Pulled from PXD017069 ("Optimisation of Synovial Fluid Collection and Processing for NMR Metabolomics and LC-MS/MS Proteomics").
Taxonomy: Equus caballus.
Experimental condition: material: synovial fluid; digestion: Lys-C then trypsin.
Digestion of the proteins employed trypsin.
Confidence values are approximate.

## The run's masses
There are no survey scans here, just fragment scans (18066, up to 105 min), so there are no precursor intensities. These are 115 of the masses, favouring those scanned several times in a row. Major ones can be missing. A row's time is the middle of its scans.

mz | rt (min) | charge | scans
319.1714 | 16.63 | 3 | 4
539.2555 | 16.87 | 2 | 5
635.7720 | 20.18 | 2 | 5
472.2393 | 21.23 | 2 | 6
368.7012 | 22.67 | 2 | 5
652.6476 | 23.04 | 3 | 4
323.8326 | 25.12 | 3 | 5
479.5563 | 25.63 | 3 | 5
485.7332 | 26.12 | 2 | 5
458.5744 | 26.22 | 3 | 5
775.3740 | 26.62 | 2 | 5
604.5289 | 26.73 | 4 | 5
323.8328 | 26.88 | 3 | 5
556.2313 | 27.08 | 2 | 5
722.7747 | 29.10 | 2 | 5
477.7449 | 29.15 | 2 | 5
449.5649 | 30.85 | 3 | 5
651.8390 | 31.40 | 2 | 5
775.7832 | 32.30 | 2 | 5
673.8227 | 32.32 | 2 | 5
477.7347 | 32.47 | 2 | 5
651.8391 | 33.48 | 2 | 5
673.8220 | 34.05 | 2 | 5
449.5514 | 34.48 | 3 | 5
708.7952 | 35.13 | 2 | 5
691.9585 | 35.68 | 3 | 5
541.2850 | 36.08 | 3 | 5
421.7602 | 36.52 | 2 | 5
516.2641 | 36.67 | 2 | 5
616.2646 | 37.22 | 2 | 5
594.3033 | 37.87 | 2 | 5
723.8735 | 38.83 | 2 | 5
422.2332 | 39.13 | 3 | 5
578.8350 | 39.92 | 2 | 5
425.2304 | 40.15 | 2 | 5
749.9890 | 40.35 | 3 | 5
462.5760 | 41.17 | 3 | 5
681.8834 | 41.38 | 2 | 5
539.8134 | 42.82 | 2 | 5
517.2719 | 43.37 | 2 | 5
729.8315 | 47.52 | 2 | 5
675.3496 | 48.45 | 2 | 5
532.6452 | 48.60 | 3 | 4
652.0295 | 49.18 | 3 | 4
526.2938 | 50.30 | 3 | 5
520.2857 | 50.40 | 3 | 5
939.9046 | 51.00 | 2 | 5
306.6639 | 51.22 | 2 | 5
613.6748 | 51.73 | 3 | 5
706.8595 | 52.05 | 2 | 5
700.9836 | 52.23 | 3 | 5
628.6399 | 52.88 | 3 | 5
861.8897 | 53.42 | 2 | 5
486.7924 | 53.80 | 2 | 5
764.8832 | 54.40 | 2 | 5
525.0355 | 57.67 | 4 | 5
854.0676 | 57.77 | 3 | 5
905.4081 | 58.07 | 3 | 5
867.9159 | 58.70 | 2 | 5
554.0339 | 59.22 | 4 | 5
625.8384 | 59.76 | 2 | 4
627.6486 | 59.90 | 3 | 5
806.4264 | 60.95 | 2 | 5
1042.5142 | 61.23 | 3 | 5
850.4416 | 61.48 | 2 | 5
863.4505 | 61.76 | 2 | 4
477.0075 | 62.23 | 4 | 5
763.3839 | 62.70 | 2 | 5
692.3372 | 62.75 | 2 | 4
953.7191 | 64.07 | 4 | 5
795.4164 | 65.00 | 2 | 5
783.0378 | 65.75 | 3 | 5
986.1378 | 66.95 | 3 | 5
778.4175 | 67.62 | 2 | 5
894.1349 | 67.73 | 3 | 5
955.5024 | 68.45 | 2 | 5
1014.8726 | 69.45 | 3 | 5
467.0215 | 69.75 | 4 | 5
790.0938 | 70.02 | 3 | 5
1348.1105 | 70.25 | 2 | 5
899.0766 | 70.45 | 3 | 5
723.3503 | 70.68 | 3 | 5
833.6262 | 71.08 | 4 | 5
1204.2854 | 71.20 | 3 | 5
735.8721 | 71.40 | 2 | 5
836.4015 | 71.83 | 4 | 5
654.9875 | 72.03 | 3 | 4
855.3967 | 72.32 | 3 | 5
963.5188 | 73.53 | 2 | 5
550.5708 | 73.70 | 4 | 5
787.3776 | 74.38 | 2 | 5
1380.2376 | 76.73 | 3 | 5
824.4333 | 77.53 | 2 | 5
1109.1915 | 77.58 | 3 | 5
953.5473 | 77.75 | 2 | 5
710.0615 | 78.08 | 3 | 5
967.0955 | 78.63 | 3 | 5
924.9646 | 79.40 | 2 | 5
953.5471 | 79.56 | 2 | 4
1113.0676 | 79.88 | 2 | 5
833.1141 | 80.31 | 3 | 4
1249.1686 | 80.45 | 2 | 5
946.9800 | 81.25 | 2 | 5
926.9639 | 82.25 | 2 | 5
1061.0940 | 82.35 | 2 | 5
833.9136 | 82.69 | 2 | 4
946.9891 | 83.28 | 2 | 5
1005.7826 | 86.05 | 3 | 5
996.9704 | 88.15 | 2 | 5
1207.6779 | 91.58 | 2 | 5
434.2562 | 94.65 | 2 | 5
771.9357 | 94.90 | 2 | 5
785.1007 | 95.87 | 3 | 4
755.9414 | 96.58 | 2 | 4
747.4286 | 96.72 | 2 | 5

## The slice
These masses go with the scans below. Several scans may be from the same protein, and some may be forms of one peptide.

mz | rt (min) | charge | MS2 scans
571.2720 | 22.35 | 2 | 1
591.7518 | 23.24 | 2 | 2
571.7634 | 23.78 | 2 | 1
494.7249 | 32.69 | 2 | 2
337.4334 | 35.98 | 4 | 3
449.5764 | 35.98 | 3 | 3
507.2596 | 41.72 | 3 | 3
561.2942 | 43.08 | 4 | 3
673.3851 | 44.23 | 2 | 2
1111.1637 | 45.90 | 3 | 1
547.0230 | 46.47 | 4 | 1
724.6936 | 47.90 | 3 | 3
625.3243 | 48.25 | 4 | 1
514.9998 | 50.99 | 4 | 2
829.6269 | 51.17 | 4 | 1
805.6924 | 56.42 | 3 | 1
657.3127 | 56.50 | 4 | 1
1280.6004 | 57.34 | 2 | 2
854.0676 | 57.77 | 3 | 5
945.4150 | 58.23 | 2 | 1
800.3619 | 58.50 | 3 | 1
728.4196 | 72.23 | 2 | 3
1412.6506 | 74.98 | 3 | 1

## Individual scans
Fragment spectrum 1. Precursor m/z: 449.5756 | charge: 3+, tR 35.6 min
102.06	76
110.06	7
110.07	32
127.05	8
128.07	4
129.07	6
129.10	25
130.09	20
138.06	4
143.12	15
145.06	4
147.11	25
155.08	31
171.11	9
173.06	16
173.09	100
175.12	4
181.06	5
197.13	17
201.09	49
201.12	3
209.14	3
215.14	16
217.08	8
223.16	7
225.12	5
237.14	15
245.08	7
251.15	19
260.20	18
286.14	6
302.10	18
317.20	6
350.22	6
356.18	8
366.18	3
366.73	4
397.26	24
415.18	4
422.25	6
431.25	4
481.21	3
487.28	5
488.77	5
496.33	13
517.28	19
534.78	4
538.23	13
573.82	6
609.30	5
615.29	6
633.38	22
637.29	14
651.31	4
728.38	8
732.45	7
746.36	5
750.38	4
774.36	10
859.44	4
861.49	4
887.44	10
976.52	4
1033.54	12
Annotated peaks:
173.09 → a2
102.06 → imm E
201.09 → b2
110.07 → imm H
147.11 → y1
129.10 → y1-H2O
397.26 → y3
633.38 → y5
130.09 → y1-NH3
251.15 → internal HL
517.28 → y9^2
302.10 → internal GDE
260.20 → y2
173.06 → internal GD
237.14 → internal VH
143.12 → internal IG-CO
496.33 → y4
1033.54 → y9
171.11 → internal IG
217.08 → internal DE-CO
732.45 → y6
223.16 → internal HL-CO
245.08 → internal DE
286.14 → internal IGD
317.20 → y5^2
350.22 → internal VHL
422.25 → y7-H2O^2
573.82 → y10^2
487.28 → internal HVHL
488.77 → y8^2
366.73 → y6^2
976.52 → y8
415.18 → internal EIGD
145.06 → internal GD-CO
861.49 → y7
431.25 → y7^2
209.14 → internal VH-CO
481.21 → internal DEVH
366.18 → internal EVH
Plausible peptides: {"AEIGDEVHVHLK": 0.99}

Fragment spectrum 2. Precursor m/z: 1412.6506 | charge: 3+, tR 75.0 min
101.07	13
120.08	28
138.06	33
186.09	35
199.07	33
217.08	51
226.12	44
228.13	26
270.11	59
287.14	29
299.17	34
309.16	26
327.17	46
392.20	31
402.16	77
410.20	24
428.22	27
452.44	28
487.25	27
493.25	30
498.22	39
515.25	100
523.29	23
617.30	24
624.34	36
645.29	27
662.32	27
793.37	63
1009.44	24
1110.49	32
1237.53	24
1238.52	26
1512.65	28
Annotated peaks:
515.25 → b5
402.16 → b4
793.37 → y7
270.11 → b3-H2O
217.08 → b2
327.17 → internal PQT
226.12 → internal PQ
498.22 → b5-NH3
186.09 → internal AN
299.17 → internal ANL
199.07 → b2-H2O
1110.49 → y10
392.20 → y4
493.25 → y5
287.14 → internal TAN
1512.65 → y13
120.08 → imm F
662.32 → b6
487.25 → a5
645.29 → b6-NH3
428.22 → internal PQTT
309.16 → internal PQT-H2O
228.13 → internal NL
1009.44 → y9
1237.53 → y22^2
101.07 → imm Q
Plausible peptides: {"DTANLFPQTTLTLSMQPDTEGTFDVEC(+57.02)LTTDHYTGGMK": 0.90}

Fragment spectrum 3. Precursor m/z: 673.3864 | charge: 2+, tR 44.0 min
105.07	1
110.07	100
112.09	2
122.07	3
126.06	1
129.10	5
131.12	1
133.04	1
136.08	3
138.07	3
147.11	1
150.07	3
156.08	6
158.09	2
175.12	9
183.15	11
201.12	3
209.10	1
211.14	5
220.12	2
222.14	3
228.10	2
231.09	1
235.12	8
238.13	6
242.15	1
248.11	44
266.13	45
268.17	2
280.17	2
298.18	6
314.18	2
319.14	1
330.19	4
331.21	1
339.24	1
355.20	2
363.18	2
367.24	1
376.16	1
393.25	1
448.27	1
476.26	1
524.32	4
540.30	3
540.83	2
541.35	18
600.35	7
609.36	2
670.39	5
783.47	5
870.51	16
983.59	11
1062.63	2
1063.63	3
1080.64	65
Annotated peaks:
110.07 → imm H
1080.64 → y10
266.13 → b3
248.11 → b3-H2O
541.35 → y5
870.51 → y8
983.59 → y9
183.15 → internal PL-CO
175.12 → y1
235.12 → internal HP
600.35 → y11-H2O^2
298.18 → internal PLS
238.13 → a3
211.14 → internal PL
783.47 → y7
670.39 → y6
524.32 → y5-NH3
201.12 → internal LS
1063.63 → y10-NH3
540.30 → internal PLSIE
609.36 → y11^2
1062.63 → y10-H2O
314.18 → y3-NH3
363.18 → b4
158.09 → y1-NH3
540.83 → y10^2
280.17 → internal PLS-H2O
112.09 → imm R-NH3
268.17 → internal PIG
331.21 → y3
476.26 → b5
367.24 → internal PIGV
448.27 → a5
209.10 → internal AH
Plausible peptides: {"GAHPLSIEPIGVR": 0.99}

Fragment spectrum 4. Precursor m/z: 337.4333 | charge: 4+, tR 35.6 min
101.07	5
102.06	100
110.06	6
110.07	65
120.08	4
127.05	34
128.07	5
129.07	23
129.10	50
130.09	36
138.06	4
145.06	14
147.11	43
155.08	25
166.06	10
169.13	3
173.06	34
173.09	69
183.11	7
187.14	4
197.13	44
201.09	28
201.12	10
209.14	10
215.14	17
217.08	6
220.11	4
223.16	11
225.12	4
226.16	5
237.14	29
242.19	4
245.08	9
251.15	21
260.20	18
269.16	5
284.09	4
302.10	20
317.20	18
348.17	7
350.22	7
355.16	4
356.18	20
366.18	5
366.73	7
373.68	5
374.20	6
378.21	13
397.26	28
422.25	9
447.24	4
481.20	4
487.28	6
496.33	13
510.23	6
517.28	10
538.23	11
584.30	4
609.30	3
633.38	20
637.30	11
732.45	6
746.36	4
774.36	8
Same neutral mass as scan 1, at another charge and at about the same time. The peaks in common include that scan's y2, y3, y4, y5, y5^2, y6, y6^2 and y9^2.
Annotated peaks:
102.06 → imm E
173.09 → a2
110.07 → imm H
129.10 → y1-H2O
147.11 → y1
130.09 → y1-NH3
201.09 → b2
397.26 → y3
302.10 → internal GDE
633.38 → y5
260.20 → y2
317.20 → y5^2
496.33 → y4
517.28 → y9^2
422.25 → y7-H2O^2
348.17 → internal EVH-H2O
366.73 → y6^2
350.22 → internal VHL
732.45 → y6
487.28 → internal HVHL
374.20 → internal HVH
366.18 → internal EVH
242.19 → y2-H2O
481.20 → internal DEVH
284.09 → internal GDE-H2O
Plausible peptides: {"AEIGDEVHVHLK": 0.99}

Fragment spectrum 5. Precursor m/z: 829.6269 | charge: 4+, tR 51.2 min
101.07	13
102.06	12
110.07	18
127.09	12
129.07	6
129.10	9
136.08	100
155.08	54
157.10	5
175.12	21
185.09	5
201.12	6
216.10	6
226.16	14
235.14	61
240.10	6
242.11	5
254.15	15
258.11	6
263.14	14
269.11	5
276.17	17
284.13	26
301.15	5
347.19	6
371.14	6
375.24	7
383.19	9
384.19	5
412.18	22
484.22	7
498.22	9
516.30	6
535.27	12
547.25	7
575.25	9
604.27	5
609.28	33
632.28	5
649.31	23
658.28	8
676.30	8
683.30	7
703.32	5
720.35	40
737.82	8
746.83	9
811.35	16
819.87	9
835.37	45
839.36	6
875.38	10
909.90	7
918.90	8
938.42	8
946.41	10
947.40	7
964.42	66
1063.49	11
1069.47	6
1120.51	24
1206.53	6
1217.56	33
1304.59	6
Annotated peaks:
136.08 → imm Y
964.42 → y8
235.14 → a2
155.08 → internal PG
835.37 → y7
720.35 → y6
1217.56 → y11
609.28 → y11^2
284.13 → internal PGE
1120.51 → y10
649.31 → y5
412.18 → internal PGEQ
175.12 → y1
110.07 → imm H
276.17 → y2
254.15 → internal PGV
263.14 → b2
101.07 → imm Q
535.27 → y4
127.09 → internal PG-CO
102.06 → imm E
1063.49 → y9
946.41 → y8-H2O
575.25 → internal PGEQY
383.19 → internal PGVE
129.10 → internal GV-CO
498.22 → internal PGVED
938.42 → b8
676.30 → internal PGEQYT
375.24 → y3
201.12 → internal VT
258.11 → internal EQ
216.10 → internal SQ
1304.59 → y12
240.10 → internal EQ-H2O
242.11 → internal SPG
269.11 → internal MH
157.10 → internal GV
632.28 → y5-NH3
703.32 → y6-NH3
185.09 → internal SP
Plausible peptides: {"VYPGEQYTYVMHASQEQSPGVEDANC(+57.02)VTR": 0.99}

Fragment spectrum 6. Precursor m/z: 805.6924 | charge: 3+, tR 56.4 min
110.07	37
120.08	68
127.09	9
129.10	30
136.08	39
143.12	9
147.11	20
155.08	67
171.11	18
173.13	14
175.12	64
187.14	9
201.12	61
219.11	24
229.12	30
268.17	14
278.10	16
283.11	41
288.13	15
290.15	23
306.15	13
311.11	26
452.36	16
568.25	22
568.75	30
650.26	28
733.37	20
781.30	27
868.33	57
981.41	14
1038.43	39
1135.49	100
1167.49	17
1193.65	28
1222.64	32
Annotated peaks:
1135.49 → y10
120.08 → imm F
155.08 → internal PG
175.12 → y1
201.12 → internal SL
868.33 → y7
283.11 → a2
1038.43 → y9
136.08 → imm Y
110.07 → imm H
568.75 → y10^2 iso1
650.26 → y5
781.30 → y6
311.11 → b2
219.11 → internal AF
290.15 → y2
568.25 → y10^2
171.11 → internal GL
1167.49 → b11
981.41 → y8
268.17 → internal LPG
173.13 → internal SL-CO
127.09 → internal PG-CO
143.12 → internal GL-CO
Plausible peptides: {"M(+15.99)YSVNGHAFGSLPGLSMC(+57.02)AEDR": 0.90}

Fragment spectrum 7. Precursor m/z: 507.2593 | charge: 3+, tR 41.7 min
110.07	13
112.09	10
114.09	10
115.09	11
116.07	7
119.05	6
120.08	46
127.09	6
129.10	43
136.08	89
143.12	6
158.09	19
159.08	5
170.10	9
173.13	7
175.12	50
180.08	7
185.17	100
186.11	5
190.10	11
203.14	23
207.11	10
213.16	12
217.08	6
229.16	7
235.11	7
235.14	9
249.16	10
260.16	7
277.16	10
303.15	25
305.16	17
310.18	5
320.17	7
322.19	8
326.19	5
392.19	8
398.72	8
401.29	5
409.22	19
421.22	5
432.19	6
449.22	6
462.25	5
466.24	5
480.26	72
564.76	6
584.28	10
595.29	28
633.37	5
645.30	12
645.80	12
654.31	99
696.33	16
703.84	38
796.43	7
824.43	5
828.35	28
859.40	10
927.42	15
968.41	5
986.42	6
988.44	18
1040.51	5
Annotated peaks:
185.17 → a2
654.31 → y10^2
136.08 → imm Y
480.26 → y4
175.12 → y1
120.08 → imm F
703.84 → y11^2
595.29 → y5
158.09 → y1-NH3
409.22 → y3
988.44 → y8
305.16 → y2-NH3
696.33 → y6
645.80 → y10-H2O^2 iso1
645.30 → y10-H2O^2
213.16 → b2
112.09 → imm R-NH3
859.40 → y7
207.11 → internal SF-CO
322.19 → y2
392.19 → y3-NH3
796.43 → a6
235.11 → internal SF
320.17 → internal YR
217.08 → internal TD
449.22 → internal YRE
159.08 → internal AS
824.43 → b6
462.25 → y4-H2O
1040.51 → b8
Plausible peptides: {"LVYREYTDASFR": 0.99}

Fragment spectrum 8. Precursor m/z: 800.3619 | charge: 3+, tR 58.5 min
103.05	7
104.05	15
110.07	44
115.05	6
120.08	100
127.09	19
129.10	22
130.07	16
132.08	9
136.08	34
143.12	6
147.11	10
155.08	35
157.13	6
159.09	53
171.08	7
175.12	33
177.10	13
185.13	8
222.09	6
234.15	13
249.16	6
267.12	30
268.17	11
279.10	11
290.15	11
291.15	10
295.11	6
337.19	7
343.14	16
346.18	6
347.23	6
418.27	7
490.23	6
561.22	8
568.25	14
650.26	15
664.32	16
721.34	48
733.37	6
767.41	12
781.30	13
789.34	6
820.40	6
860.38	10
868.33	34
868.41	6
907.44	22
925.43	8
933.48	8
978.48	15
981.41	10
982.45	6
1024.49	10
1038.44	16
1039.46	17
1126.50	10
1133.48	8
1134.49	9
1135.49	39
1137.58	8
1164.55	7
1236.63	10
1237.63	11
Relative to scan 6, the neutral mass is about 15.99 Da lighter. The peaks in common include that scan's y2, y5, y6, y7, y8, y9, y10 and y10^2. Moved by the same mass: that scan's b2 to 295.11.
Annotated peaks:
120.08 → imm F
110.07 → imm H
1135.49 → y10
155.08 → internal PG
868.33 → y7
136.08 → imm Y
175.12 → y1
267.12 → a2
127.09 → internal PG-CO
1038.44 → y9
104.05 → imm M
650.26 → y5
568.25 → y10^2
781.30 → y6
290.15 → y2
268.17 → internal LPG
860.38 → b8
981.41 → y8
1134.49 → b11-H2O iso1
1133.48 → b11-H2O
295.11 → b2
490.23 → y4
789.34 → b7
Plausible peptides: {"MYSVNGHAFGSLPGLSMC(+57.02)AEDR": 0.99}

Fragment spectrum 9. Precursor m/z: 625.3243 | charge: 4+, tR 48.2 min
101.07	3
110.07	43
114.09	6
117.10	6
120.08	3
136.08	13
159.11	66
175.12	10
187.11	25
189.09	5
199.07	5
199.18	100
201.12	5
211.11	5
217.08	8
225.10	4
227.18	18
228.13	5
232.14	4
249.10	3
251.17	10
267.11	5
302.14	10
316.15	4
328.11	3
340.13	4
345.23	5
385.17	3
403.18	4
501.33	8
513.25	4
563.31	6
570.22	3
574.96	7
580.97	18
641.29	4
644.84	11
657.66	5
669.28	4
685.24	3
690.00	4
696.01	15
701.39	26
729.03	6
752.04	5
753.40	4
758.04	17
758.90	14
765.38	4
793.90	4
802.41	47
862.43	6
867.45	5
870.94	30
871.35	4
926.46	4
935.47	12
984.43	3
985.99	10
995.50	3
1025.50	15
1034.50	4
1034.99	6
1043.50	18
Annotated peaks:
199.18 → a2
159.11 → internal SV-CO
802.41 → y14^2
110.07 → imm H
870.94 → y15^2
701.39 → y12^2
187.11 → internal SV
227.18 → b2
580.97 → y15^3
1043.50 → y18^2
758.04 → y20^3
696.01 → y18^3
758.90 → y13^2
136.08 → imm Y
935.47 → y16^2
644.84 → y11^2
302.14 → internal SVD
985.99 → y17^2
175.12 → y1
251.17 → y4^2
501.33 → y4
217.08 → internal DT
862.43 → y15-NH3^2
1034.99 → y18-NH3^2
563.31 → y10^2
729.03 → y19^3
345.23 → y3
657.66 → y17^3
199.07 → internal DT-H2O
189.09 → internal DT-CO
267.11 → internal EH
867.45 → y8-NH3
201.12 → internal IS
232.14 → y2
403.18 → internal SVDT
340.13 → internal HSD
225.10 → internal HS
1034.50 → y18-H2O^2
753.40 → y7-NH3
793.90 → y14-NH3^2
316.15 → internal VDT
926.46 → y16-H2O^2
101.07 → imm Q
995.50 → y9-NH3
249.10 → internal EH-H2O
Plausible peptides: {"LISVDTEHSDIYLQNGPDRIGR": 0.99}

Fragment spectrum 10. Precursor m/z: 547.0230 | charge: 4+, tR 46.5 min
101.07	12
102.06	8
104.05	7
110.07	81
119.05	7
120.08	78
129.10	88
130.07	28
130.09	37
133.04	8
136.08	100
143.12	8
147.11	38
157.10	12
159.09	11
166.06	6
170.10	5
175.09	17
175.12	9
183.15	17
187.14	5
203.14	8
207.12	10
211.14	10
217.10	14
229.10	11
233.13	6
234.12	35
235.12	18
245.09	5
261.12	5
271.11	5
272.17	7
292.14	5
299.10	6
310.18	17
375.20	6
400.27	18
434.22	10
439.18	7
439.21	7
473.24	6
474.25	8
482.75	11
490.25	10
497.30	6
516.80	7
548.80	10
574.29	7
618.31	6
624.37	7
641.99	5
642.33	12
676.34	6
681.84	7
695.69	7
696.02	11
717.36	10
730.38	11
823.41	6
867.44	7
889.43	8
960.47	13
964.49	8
Annotated peaks:
136.08 → imm Y
129.10 → y1-H2O
110.07 → imm H
120.08 → imm F
147.11 → y1
130.09 → y1-NH3
234.12 → a2
235.12 → internal HP
310.18 → y2
157.10 → internal GV
730.38 → y6
482.75 → y8^2
207.12 → internal HP-CO
434.22 → y7^2
964.49 → y8
574.29 → y4
867.44 → y7
233.13 → internal PY-CO
618.31 → y15^3
473.24 → y3
641.99 → y16^3
245.09 → b2-NH3
261.12 → internal PY
292.14 → internal PHG
Plausible peptides: {"NFASRPYTFHPHGVTYYK": 0.99}

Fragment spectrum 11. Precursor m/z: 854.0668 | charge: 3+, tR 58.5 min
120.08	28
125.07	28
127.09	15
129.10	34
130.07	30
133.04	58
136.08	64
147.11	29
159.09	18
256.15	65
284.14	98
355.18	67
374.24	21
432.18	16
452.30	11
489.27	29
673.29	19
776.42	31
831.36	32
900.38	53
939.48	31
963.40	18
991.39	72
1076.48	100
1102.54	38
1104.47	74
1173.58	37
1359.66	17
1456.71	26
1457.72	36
Annotated peaks:
1076.48 → a11
284.14 → internal PW
1104.47 → b11
991.39 → b10
355.18 → internal PWA
256.15 → internal PW-CO
136.08 → imm Y
133.04 → imm C(cam)
1102.54 → y9
1173.58 → y10
1457.72 → y12 iso1
129.10 → y1-H2O
831.36 → b9
776.42 → y7
939.48 → y8
147.11 → y1
489.27 → y4
1456.71 → y12
374.24 → y3
673.29 → b7
963.40 → a10
159.09 → imm W
1359.66 → y11
Plausible peptides: {"SGAGREDSAC(+57.02)IPWAYYSTVDQVK": 0.99}

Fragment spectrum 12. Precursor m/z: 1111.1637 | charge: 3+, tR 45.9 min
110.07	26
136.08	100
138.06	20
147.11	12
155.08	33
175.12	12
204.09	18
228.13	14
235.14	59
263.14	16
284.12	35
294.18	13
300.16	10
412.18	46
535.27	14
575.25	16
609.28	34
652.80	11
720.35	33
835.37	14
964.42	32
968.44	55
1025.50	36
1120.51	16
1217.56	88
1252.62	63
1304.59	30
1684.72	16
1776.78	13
Relative to scan 5, this peptide measures about 15.99 Da heavier. Shared peaks include scan 5's y4, y6, y7, y8, y10, y11, y11^2 and y12.
Annotated peaks:
136.08 → imm Y
1217.56 → y11
235.14 → a2
412.18 → internal PGEQ
284.12 → internal PGE
609.28 → y11^2
155.08 → internal PG
720.35 → y6
964.42 → y8
1304.59 → y12
110.07 → imm H
575.25 → internal PGEQY
263.14 → b2
1120.51 → y10
835.37 → y7
535.27 → y4
1776.78 → y16
175.12 → y1
652.80 → y12^2
Plausible peptides: {"VYPGEQYTYVM(+15.99)HASQEQSPGVEDANC(+57.02)VTR": 0.80, "VYP(+15.99)GEQYTYVMHASQEQSPGVEDANC(+57.02)VTR": 0.05}

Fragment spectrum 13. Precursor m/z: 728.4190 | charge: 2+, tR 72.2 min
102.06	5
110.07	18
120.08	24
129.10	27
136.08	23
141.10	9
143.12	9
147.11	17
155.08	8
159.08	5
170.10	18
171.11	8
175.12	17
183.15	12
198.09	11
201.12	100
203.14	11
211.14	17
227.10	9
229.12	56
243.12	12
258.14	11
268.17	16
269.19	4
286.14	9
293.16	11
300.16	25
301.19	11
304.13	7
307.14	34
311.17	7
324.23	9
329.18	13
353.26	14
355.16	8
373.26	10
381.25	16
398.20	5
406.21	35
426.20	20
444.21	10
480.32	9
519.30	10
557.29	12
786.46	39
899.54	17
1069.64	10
Annotated peaks:
201.12 → a2
229.12 → b2
786.46 → y7
406.21 → y3
307.14 → y2
129.10 → y1-H2O
300.16 → b3
426.20 → b5-H2O
147.11 → y1
899.54 → y8
211.14 → internal PL
381.25 → internal LIGP
268.17 → internal IGP
329.18 → internal IASG
557.29 → b6
183.15 → internal PL-CO
258.14 → internal SGL
519.30 → y4
444.21 → b5
1069.64 → y10
324.23 → internal PLI
143.12 → internal GL-CO
155.08 → internal GP
171.11 → internal GL
159.08 → internal AS
Plausible peptides: {"DIASGLIGPLIVC(+57.02)K": 0.99}

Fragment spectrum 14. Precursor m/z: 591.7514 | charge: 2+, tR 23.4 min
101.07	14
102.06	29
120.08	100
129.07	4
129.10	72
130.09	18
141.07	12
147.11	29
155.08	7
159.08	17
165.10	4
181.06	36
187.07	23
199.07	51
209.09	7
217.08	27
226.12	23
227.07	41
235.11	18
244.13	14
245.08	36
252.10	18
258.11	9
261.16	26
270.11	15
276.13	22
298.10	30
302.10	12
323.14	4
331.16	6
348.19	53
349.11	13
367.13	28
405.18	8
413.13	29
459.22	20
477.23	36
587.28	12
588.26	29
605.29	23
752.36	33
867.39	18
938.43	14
Annotated peaks:
120.08 → imm F
129.10 → y1-H2O
348.19 → y3
227.07 → b2-H2O
245.08 → b2
477.23 → y4
752.36 → y6
298.10 → b3-H2O
413.13 → b4-H2O
102.06 → a1
588.26 → y5-NH3
147.11 → y1
217.08 → a2
261.16 → y2
187.07 → internal DA
605.29 → y5
276.13 → internal FQ
459.22 → y4-H2O
867.39 → y7
130.09 → y1-NH3
159.08 → internal DA-CO
244.13 → y2-NH3
101.07 → imm Q
938.43 → y8
587.28 → y5-H2O
302.10 → internal DAD
258.11 → internal QE
405.18 → internal FQE
331.16 → y3-NH3
Plausible peptides: {"EDADFQESNK": 0.99}

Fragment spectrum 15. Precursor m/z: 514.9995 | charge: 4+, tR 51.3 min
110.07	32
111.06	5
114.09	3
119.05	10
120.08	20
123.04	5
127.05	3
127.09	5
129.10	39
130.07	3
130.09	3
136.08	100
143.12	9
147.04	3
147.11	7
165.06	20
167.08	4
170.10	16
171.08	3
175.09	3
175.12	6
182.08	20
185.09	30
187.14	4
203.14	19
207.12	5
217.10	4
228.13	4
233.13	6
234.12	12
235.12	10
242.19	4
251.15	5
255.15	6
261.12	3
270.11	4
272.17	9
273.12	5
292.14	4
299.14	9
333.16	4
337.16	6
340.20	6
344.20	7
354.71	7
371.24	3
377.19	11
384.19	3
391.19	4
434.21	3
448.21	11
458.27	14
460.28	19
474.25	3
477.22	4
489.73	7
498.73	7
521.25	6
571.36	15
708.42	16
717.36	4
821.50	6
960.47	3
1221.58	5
Annotated peaks: no ion series assigned
Plausible peptides: unknown

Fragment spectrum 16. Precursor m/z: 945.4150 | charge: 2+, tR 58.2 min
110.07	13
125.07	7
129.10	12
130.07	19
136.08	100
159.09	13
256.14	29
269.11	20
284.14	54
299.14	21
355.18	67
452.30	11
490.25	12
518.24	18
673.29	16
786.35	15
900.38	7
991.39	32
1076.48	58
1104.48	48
Relative to scan 11, this peptide measures about 670.36 Da lighter. The peaks in common include that scan's b7, b10 and b11. Shifted by that mass: scan 11's y8 to 269.11 (y2 here), y12 to 786.35 (y6 here).
Annotated peaks:
136.08 → imm Y
355.18 → internal PWA
1076.48 → a11
284.14 → internal PW
1104.48 → b11
991.39 → b10
256.14 → internal PW-CO
269.11 → y2
518.24 → internal PWAY
673.29 → b7
786.35 → y6
159.09 → imm W
Plausible peptides: {"SGAGREDSAC(+57.02)IPWAYYS": 0.90}

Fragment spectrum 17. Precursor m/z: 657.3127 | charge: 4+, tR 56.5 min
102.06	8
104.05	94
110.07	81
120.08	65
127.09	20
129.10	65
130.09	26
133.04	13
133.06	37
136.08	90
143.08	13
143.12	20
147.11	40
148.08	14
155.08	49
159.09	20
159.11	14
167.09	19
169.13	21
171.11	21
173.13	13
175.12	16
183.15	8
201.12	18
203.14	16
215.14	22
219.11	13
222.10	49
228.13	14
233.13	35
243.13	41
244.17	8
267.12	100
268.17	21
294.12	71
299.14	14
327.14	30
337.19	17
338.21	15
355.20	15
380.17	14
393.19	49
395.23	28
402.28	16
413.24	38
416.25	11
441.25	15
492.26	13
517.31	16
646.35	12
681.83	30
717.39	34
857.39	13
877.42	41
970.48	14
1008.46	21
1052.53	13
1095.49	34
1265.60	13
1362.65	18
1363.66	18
Relative to scan 8, this peptide measures about 227.16 Da heavier. Shifted by that mass: scan 8's y1 to 402.28 (y3 here), y2 to 517.31 (y4 here), y4 to 717.39 (y6 here), y5 to 877.42 (y7 here), y6 to 1008.46 (y8 here).
Annotated peaks:
267.12 → a2
104.05 → imm M
136.08 → imm Y
110.07 → imm H
129.10 → y1-H2O
120.08 → imm F
155.08 → internal PG
877.42 → y7
147.11 → y1
1095.49 → y9
717.39 → y6
681.83 → y12^2
130.09 → y1-NH3
268.17 → internal LPG
1008.46 → y8
171.11 → internal GL
127.09 → internal PG-CO
143.12 → internal GL-CO
201.12 → internal SL
1363.66 → y12 iso1
1362.65 → y12
402.28 → y3
517.31 → y4
355.20 → internal GSLP
380.17 → internal NGHA
173.13 → internal SL-CO
1265.60 → y11
133.04 → imm C(cam)
219.11 → internal AF
646.35 → y5
102.06 → imm E
Plausible peptides: {"MYSVNGHAFGSLPGLSMC(+57.02)AEDRVK": 0.90}

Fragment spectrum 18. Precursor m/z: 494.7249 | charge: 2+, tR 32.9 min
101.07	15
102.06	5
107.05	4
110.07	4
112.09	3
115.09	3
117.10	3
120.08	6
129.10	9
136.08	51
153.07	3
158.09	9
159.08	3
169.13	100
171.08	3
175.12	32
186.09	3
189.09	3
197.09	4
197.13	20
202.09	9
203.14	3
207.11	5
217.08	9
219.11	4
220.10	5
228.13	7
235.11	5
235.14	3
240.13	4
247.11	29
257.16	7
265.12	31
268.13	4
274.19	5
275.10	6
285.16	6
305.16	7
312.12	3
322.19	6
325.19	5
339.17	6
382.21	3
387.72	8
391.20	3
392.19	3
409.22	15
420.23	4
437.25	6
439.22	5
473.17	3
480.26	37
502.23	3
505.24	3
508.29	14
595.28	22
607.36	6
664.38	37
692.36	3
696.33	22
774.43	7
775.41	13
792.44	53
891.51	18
Relative to scan 7, the neutral mass is about 531.32 Da lighter. Shared peaks include scan 7's y1, y2, y3, y4, y5 and y6.
Annotated peaks:
136.08 → imm Y
480.26 → y4
175.12 → y1
265.12 → a2
595.28 → y5
696.33 → y6
409.22 → y3
158.09 → y1-NH3
305.16 → y2-NH3
322.19 → y2
120.08 → imm F
275.10 → b2-H2O
102.06 → a1
112.09 → imm R-NH3
392.19 → y3-NH3
Plausible peptides: {"EYTDASFR": 0.99}

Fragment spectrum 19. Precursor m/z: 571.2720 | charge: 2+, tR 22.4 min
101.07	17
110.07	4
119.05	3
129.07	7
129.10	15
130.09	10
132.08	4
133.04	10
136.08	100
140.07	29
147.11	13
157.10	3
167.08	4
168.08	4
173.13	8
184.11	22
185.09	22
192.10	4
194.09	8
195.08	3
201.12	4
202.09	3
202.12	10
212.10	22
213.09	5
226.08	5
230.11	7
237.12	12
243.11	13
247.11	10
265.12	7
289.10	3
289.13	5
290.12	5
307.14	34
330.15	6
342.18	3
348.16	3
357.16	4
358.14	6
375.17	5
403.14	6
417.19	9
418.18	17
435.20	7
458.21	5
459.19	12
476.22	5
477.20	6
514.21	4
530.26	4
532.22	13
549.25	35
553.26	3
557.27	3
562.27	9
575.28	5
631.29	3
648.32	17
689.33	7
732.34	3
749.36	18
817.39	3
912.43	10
Annotated peaks:
136.08 → imm Y
549.25 → y4
307.14 → y2
212.10 → b2-H2O
749.36 → y6
648.32 → y5
418.18 → y3-NH3
101.07 → a1
129.10 → y1-H2O
147.11 → y1
532.22 → y4-NH3
243.11 → internal NQ
237.12 → internal TY-CO
130.09 → y1-NH3
202.12 → a2
912.43 → y7
247.11 → internal TY-H2O
133.04 → imm C(cam)
562.27 → prec-H2O^2
417.19 → y3-H2O
173.13 → internal TV-CO
230.11 → b2
689.33 → b6-H2O
265.12 → internal TY
435.20 → y3
477.20 → b4-NH3
403.14 → internal NQC(+57.02)
289.13 → y2-H2O
213.09 → b2-NH3
290.12 → y2-NH3
476.22 → b4-H2O
375.17 → b3-H2O
575.28 → b5-H2O
201.12 → internal TV
732.34 → y6-NH3
631.29 → y5-NH3
817.39 → b7-H2O
342.18 → internal VNQ
289.10 → internal QC(+57.02)
Plausible peptides: {"QTYTVNQC(+57.02)K": 0.99}

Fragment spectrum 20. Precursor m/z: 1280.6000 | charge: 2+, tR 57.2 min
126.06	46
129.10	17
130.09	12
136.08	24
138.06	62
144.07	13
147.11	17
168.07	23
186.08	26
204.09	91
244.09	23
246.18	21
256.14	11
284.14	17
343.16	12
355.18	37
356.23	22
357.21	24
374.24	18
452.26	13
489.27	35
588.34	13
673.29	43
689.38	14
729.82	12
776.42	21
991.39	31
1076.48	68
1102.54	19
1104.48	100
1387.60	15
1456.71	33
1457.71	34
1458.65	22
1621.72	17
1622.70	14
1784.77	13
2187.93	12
Same neutral mass as scan 11, in a different charge state. Shared peaks include scan 11's b10, b11, y1, y3, y4, y7, y9 and y12.
Annotated peaks:
1104.48 → b11
1076.48 → a11
673.29 → b7
355.18 → internal PWA
489.27 → y4
1457.71 → y12 iso1
1456.71 → y12
991.39 → b10
136.08 → imm Y
357.21 → y3-NH3
244.09 → internal DQ
1458.65 → b14
356.23 → y3-H2O
776.42 → y7
246.18 → y2
1102.54 → y9
374.24 → y3
1621.72 → b15
147.11 → y1
129.10 → y1-H2O
284.14 → internal PW
1387.60 → b13
689.38 → y6
1784.77 → b16
588.34 → y5
729.82 → b14^2
130.09 → y1-NH3
343.16 → internal VDQ
256.14 → internal PW-CO
Plausible peptides: {"SGAGREDSAC(+57.02)IPWAYYSTVDQVK": 0.99}

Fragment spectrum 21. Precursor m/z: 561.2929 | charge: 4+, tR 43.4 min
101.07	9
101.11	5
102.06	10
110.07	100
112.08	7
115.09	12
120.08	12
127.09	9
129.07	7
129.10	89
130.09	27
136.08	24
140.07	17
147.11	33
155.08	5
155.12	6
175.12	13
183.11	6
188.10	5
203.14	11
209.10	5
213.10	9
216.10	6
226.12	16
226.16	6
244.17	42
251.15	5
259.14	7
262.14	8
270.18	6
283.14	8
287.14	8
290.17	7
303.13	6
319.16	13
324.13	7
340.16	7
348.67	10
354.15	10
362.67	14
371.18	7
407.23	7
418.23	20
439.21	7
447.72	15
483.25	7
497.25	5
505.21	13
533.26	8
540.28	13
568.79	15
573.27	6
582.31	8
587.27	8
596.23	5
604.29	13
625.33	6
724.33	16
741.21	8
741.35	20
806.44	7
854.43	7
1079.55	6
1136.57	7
Annotated peaks:
110.07 → imm H
129.10 → y1-H2O
147.11 → y1
130.09 → y1-NH3
418.23 → y4
741.35 → y7
226.12 → internal PQ
724.33 → b6
447.72 → b8^2
568.79 → y11^2
362.67 → b6^2
604.29 → y6
319.16 → y3
540.28 → y10^2
102.06 → imm E
354.15 → b6-NH3^2
127.09 → internal GP-CO
101.07 → imm Q
587.27 → b5
582.31 → b11^2
533.26 → y5
262.14 → y2
283.14 → internal GPQ
439.21 → b8-NH3^2
1136.57 → y11
854.43 → y8
324.13 → internal HAD
371.18 → y7^2
270.18 → internal LGV
183.11 → b2-NH3
1079.55 → y10
625.33 → y12^2
209.10 → internal HA
155.08 → internal GP
251.15 → internal HL
101.11 → a1
497.25 → b9^2
Plausible peptides: {"KAEEEHLGVLGPQLHADVGDK": 0.99}

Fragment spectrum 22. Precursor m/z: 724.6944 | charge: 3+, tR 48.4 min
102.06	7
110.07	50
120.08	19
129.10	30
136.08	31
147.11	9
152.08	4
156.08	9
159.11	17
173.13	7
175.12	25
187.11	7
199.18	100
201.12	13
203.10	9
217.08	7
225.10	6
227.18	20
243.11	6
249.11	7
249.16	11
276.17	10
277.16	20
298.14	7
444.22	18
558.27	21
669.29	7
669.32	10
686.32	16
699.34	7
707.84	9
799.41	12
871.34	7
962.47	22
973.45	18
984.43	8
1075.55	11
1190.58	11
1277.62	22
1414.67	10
Relative to scan 9, this peptide measures about 326.21 Da lighter. Shared peaks include that scan's b2 and y1. Moved by the same mass, divided by the ion's charge: that scan's y15^2 to 707.84 (y12^2 here).
Annotated peaks:
199.18 → a2
110.07 → imm H
136.08 → imm Y
175.12 → y1
1277.62 → y11
962.47 → y8
558.27 → y5
277.16 → internal IY
227.18 → b2
973.45 → y17^2
444.22 → y4
159.11 → internal SV-CO
686.32 → y6
201.12 → internal IS
799.41 → y7
249.16 → internal IY-CO
1190.58 → y10
1075.55 → y9
1414.67 → y12
707.84 → y12^2
187.11 → internal SV
173.13 → internal IS-CO
102.06 → imm E
217.08 → internal DT
243.11 → internal QN
225.10 → internal HS
Plausible peptides: {"LISVDTEHSDIYLQNGPDR": 0.99}

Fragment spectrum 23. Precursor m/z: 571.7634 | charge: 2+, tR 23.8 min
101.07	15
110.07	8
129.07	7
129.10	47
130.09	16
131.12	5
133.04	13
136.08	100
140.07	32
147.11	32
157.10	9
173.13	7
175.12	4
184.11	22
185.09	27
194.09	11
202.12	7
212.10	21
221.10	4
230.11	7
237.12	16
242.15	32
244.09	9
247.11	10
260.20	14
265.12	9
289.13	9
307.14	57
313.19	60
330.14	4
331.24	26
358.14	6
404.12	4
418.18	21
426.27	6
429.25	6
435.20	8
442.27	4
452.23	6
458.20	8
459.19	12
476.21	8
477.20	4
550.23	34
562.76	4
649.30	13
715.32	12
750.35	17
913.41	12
Compared with scan 19, the neutral mass is about 0.98 Da heavier. The peaks in common include that scan's b2, y1, y2 and y3. Moved by the same mass: scan 19's y4 to 550.23, y5 to 649.30, y6 to 750.35, y7 to 913.41.
Annotated peaks:
136.08 → imm Y
307.14 → y2
129.10 → y1-H2O
550.23 → y4
147.11 → y1
418.18 → y3-NH3
212.10 → b2-H2O
750.35 → y6
237.12 → internal TY-CO
130.09 → y1-NH3
101.07 → a1
133.04 → imm C(cam)
649.30 → y5
913.41 → y7
247.11 → internal TY-H2O
289.13 → y2-H2O
265.12 → internal TY
244.09 → internal N(+0.98)Q
476.21 → b4-H2O
435.20 → y3
230.11 → b2
202.12 → a2
404.12 → internal N(+0.98)QC(+57.02)
562.76 → prec-H2O^2
477.20 → b4-NH3
Plausible peptides: {"QTYTVN(+0.98)QC(+57.02)K": 0.98}

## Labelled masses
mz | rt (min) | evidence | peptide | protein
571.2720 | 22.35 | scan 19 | QTYTVNQC(+57.02)K | Ceruloplasmin (F6PQ46)
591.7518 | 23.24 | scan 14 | EDADFQESNK | Ceruloplasmin (F6PQ46)
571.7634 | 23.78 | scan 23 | QTYTVN(+0.98)QC(+57.02)K | Ceruloplasmin (F6PQ46)
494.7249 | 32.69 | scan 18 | EYTDASFR | Ceruloplasmin (F6PQ46)
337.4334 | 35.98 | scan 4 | AEIGDEVHVHLK | Ceruloplasmin (F6PQ46)
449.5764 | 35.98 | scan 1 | AEIGDEVHVHLK | Ceruloplasmin (F6PQ46)
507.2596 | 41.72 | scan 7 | LVYREYTDASFR | Ceruloplasmin (F6PQ46)
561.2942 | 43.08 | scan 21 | KAEEEHLGVLGPQLHADVGDK | Ceruloplasmin (F6PQ46)
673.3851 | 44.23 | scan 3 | GAHPLSIEPIGVR | Ceruloplasmin (F6PQ46)
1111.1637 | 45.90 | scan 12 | VYPGEQYTYVM(+15.99)HASQEQSPGVEDANC(+57.02)VTR (site uncertain) | Ceruloplasmin (F6PQ46)
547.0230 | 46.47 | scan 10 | NFASRPYTFHPHGVTYYK | Ceruloplasmin (F6PQ46)
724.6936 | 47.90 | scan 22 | LISVDTEHSDIYLQNGPDR | Ceruloplasmin (F6PQ46)
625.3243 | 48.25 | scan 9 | LISVDTEHSDIYLQNGPDRIGR | Ceruloplasmin (F6PQ46)
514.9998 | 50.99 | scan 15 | unassigned | -
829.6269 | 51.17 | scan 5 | VYPGEQYTYVMHASQEQSPGVEDANC(+57.02)VTR | Ceruloplasmin (F6PQ46)
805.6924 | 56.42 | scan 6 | M(+15.99)YSVNGHAFGSLPGLSMC(+57.02)AEDR | Ceruloplasmin (F6PQ46)
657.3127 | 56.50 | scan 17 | MYSVNGHAFGSLPGLSMC(+57.02)AEDRVK | Ceruloplasmin (F6PQ46)
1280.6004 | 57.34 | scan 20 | SGAGREDSAC(+57.02)IPWAYYSTVDQVK | Ceruloplasmin (F6PQ46)
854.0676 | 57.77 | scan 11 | SGAGREDSAC(+57.02)IPWAYYSTVDQVK | Ceruloplasmin (F6PQ46)
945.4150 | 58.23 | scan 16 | SGAGREDSAC(+57.02)IPWAYYS | Ceruloplasmin (F6PQ46)
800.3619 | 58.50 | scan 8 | MYSVNGHAFGSLPGLSMC(+57.02)AEDR | Ceruloplasmin (F6PQ46)
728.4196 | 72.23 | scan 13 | DIASGLIGPLIVC(+57.02)K | Ceruloplasmin (F6PQ46)
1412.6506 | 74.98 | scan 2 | DTANLFPQTTLTLSMQPDTEGTFDVEC(+57.02)LTTDHYTGGMK | Ceruloplasmin (F6PQ46)

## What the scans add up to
- Scans 1, 2, 3, 4, 5, 6, 7, 8, 9, 10, 11, 12, 13, 14, 16, 17, 18, 19, 20, 21, 22 and 23: 17 peptides of Ceruloplasmin (CP, F6PQ46). These scans cover residues 43-64, 98-127, 148-176, 187-200, 258-281, 422-433, 468-480, 609-618, 672-718, 799-819 and 863-885 of its 1066 residues.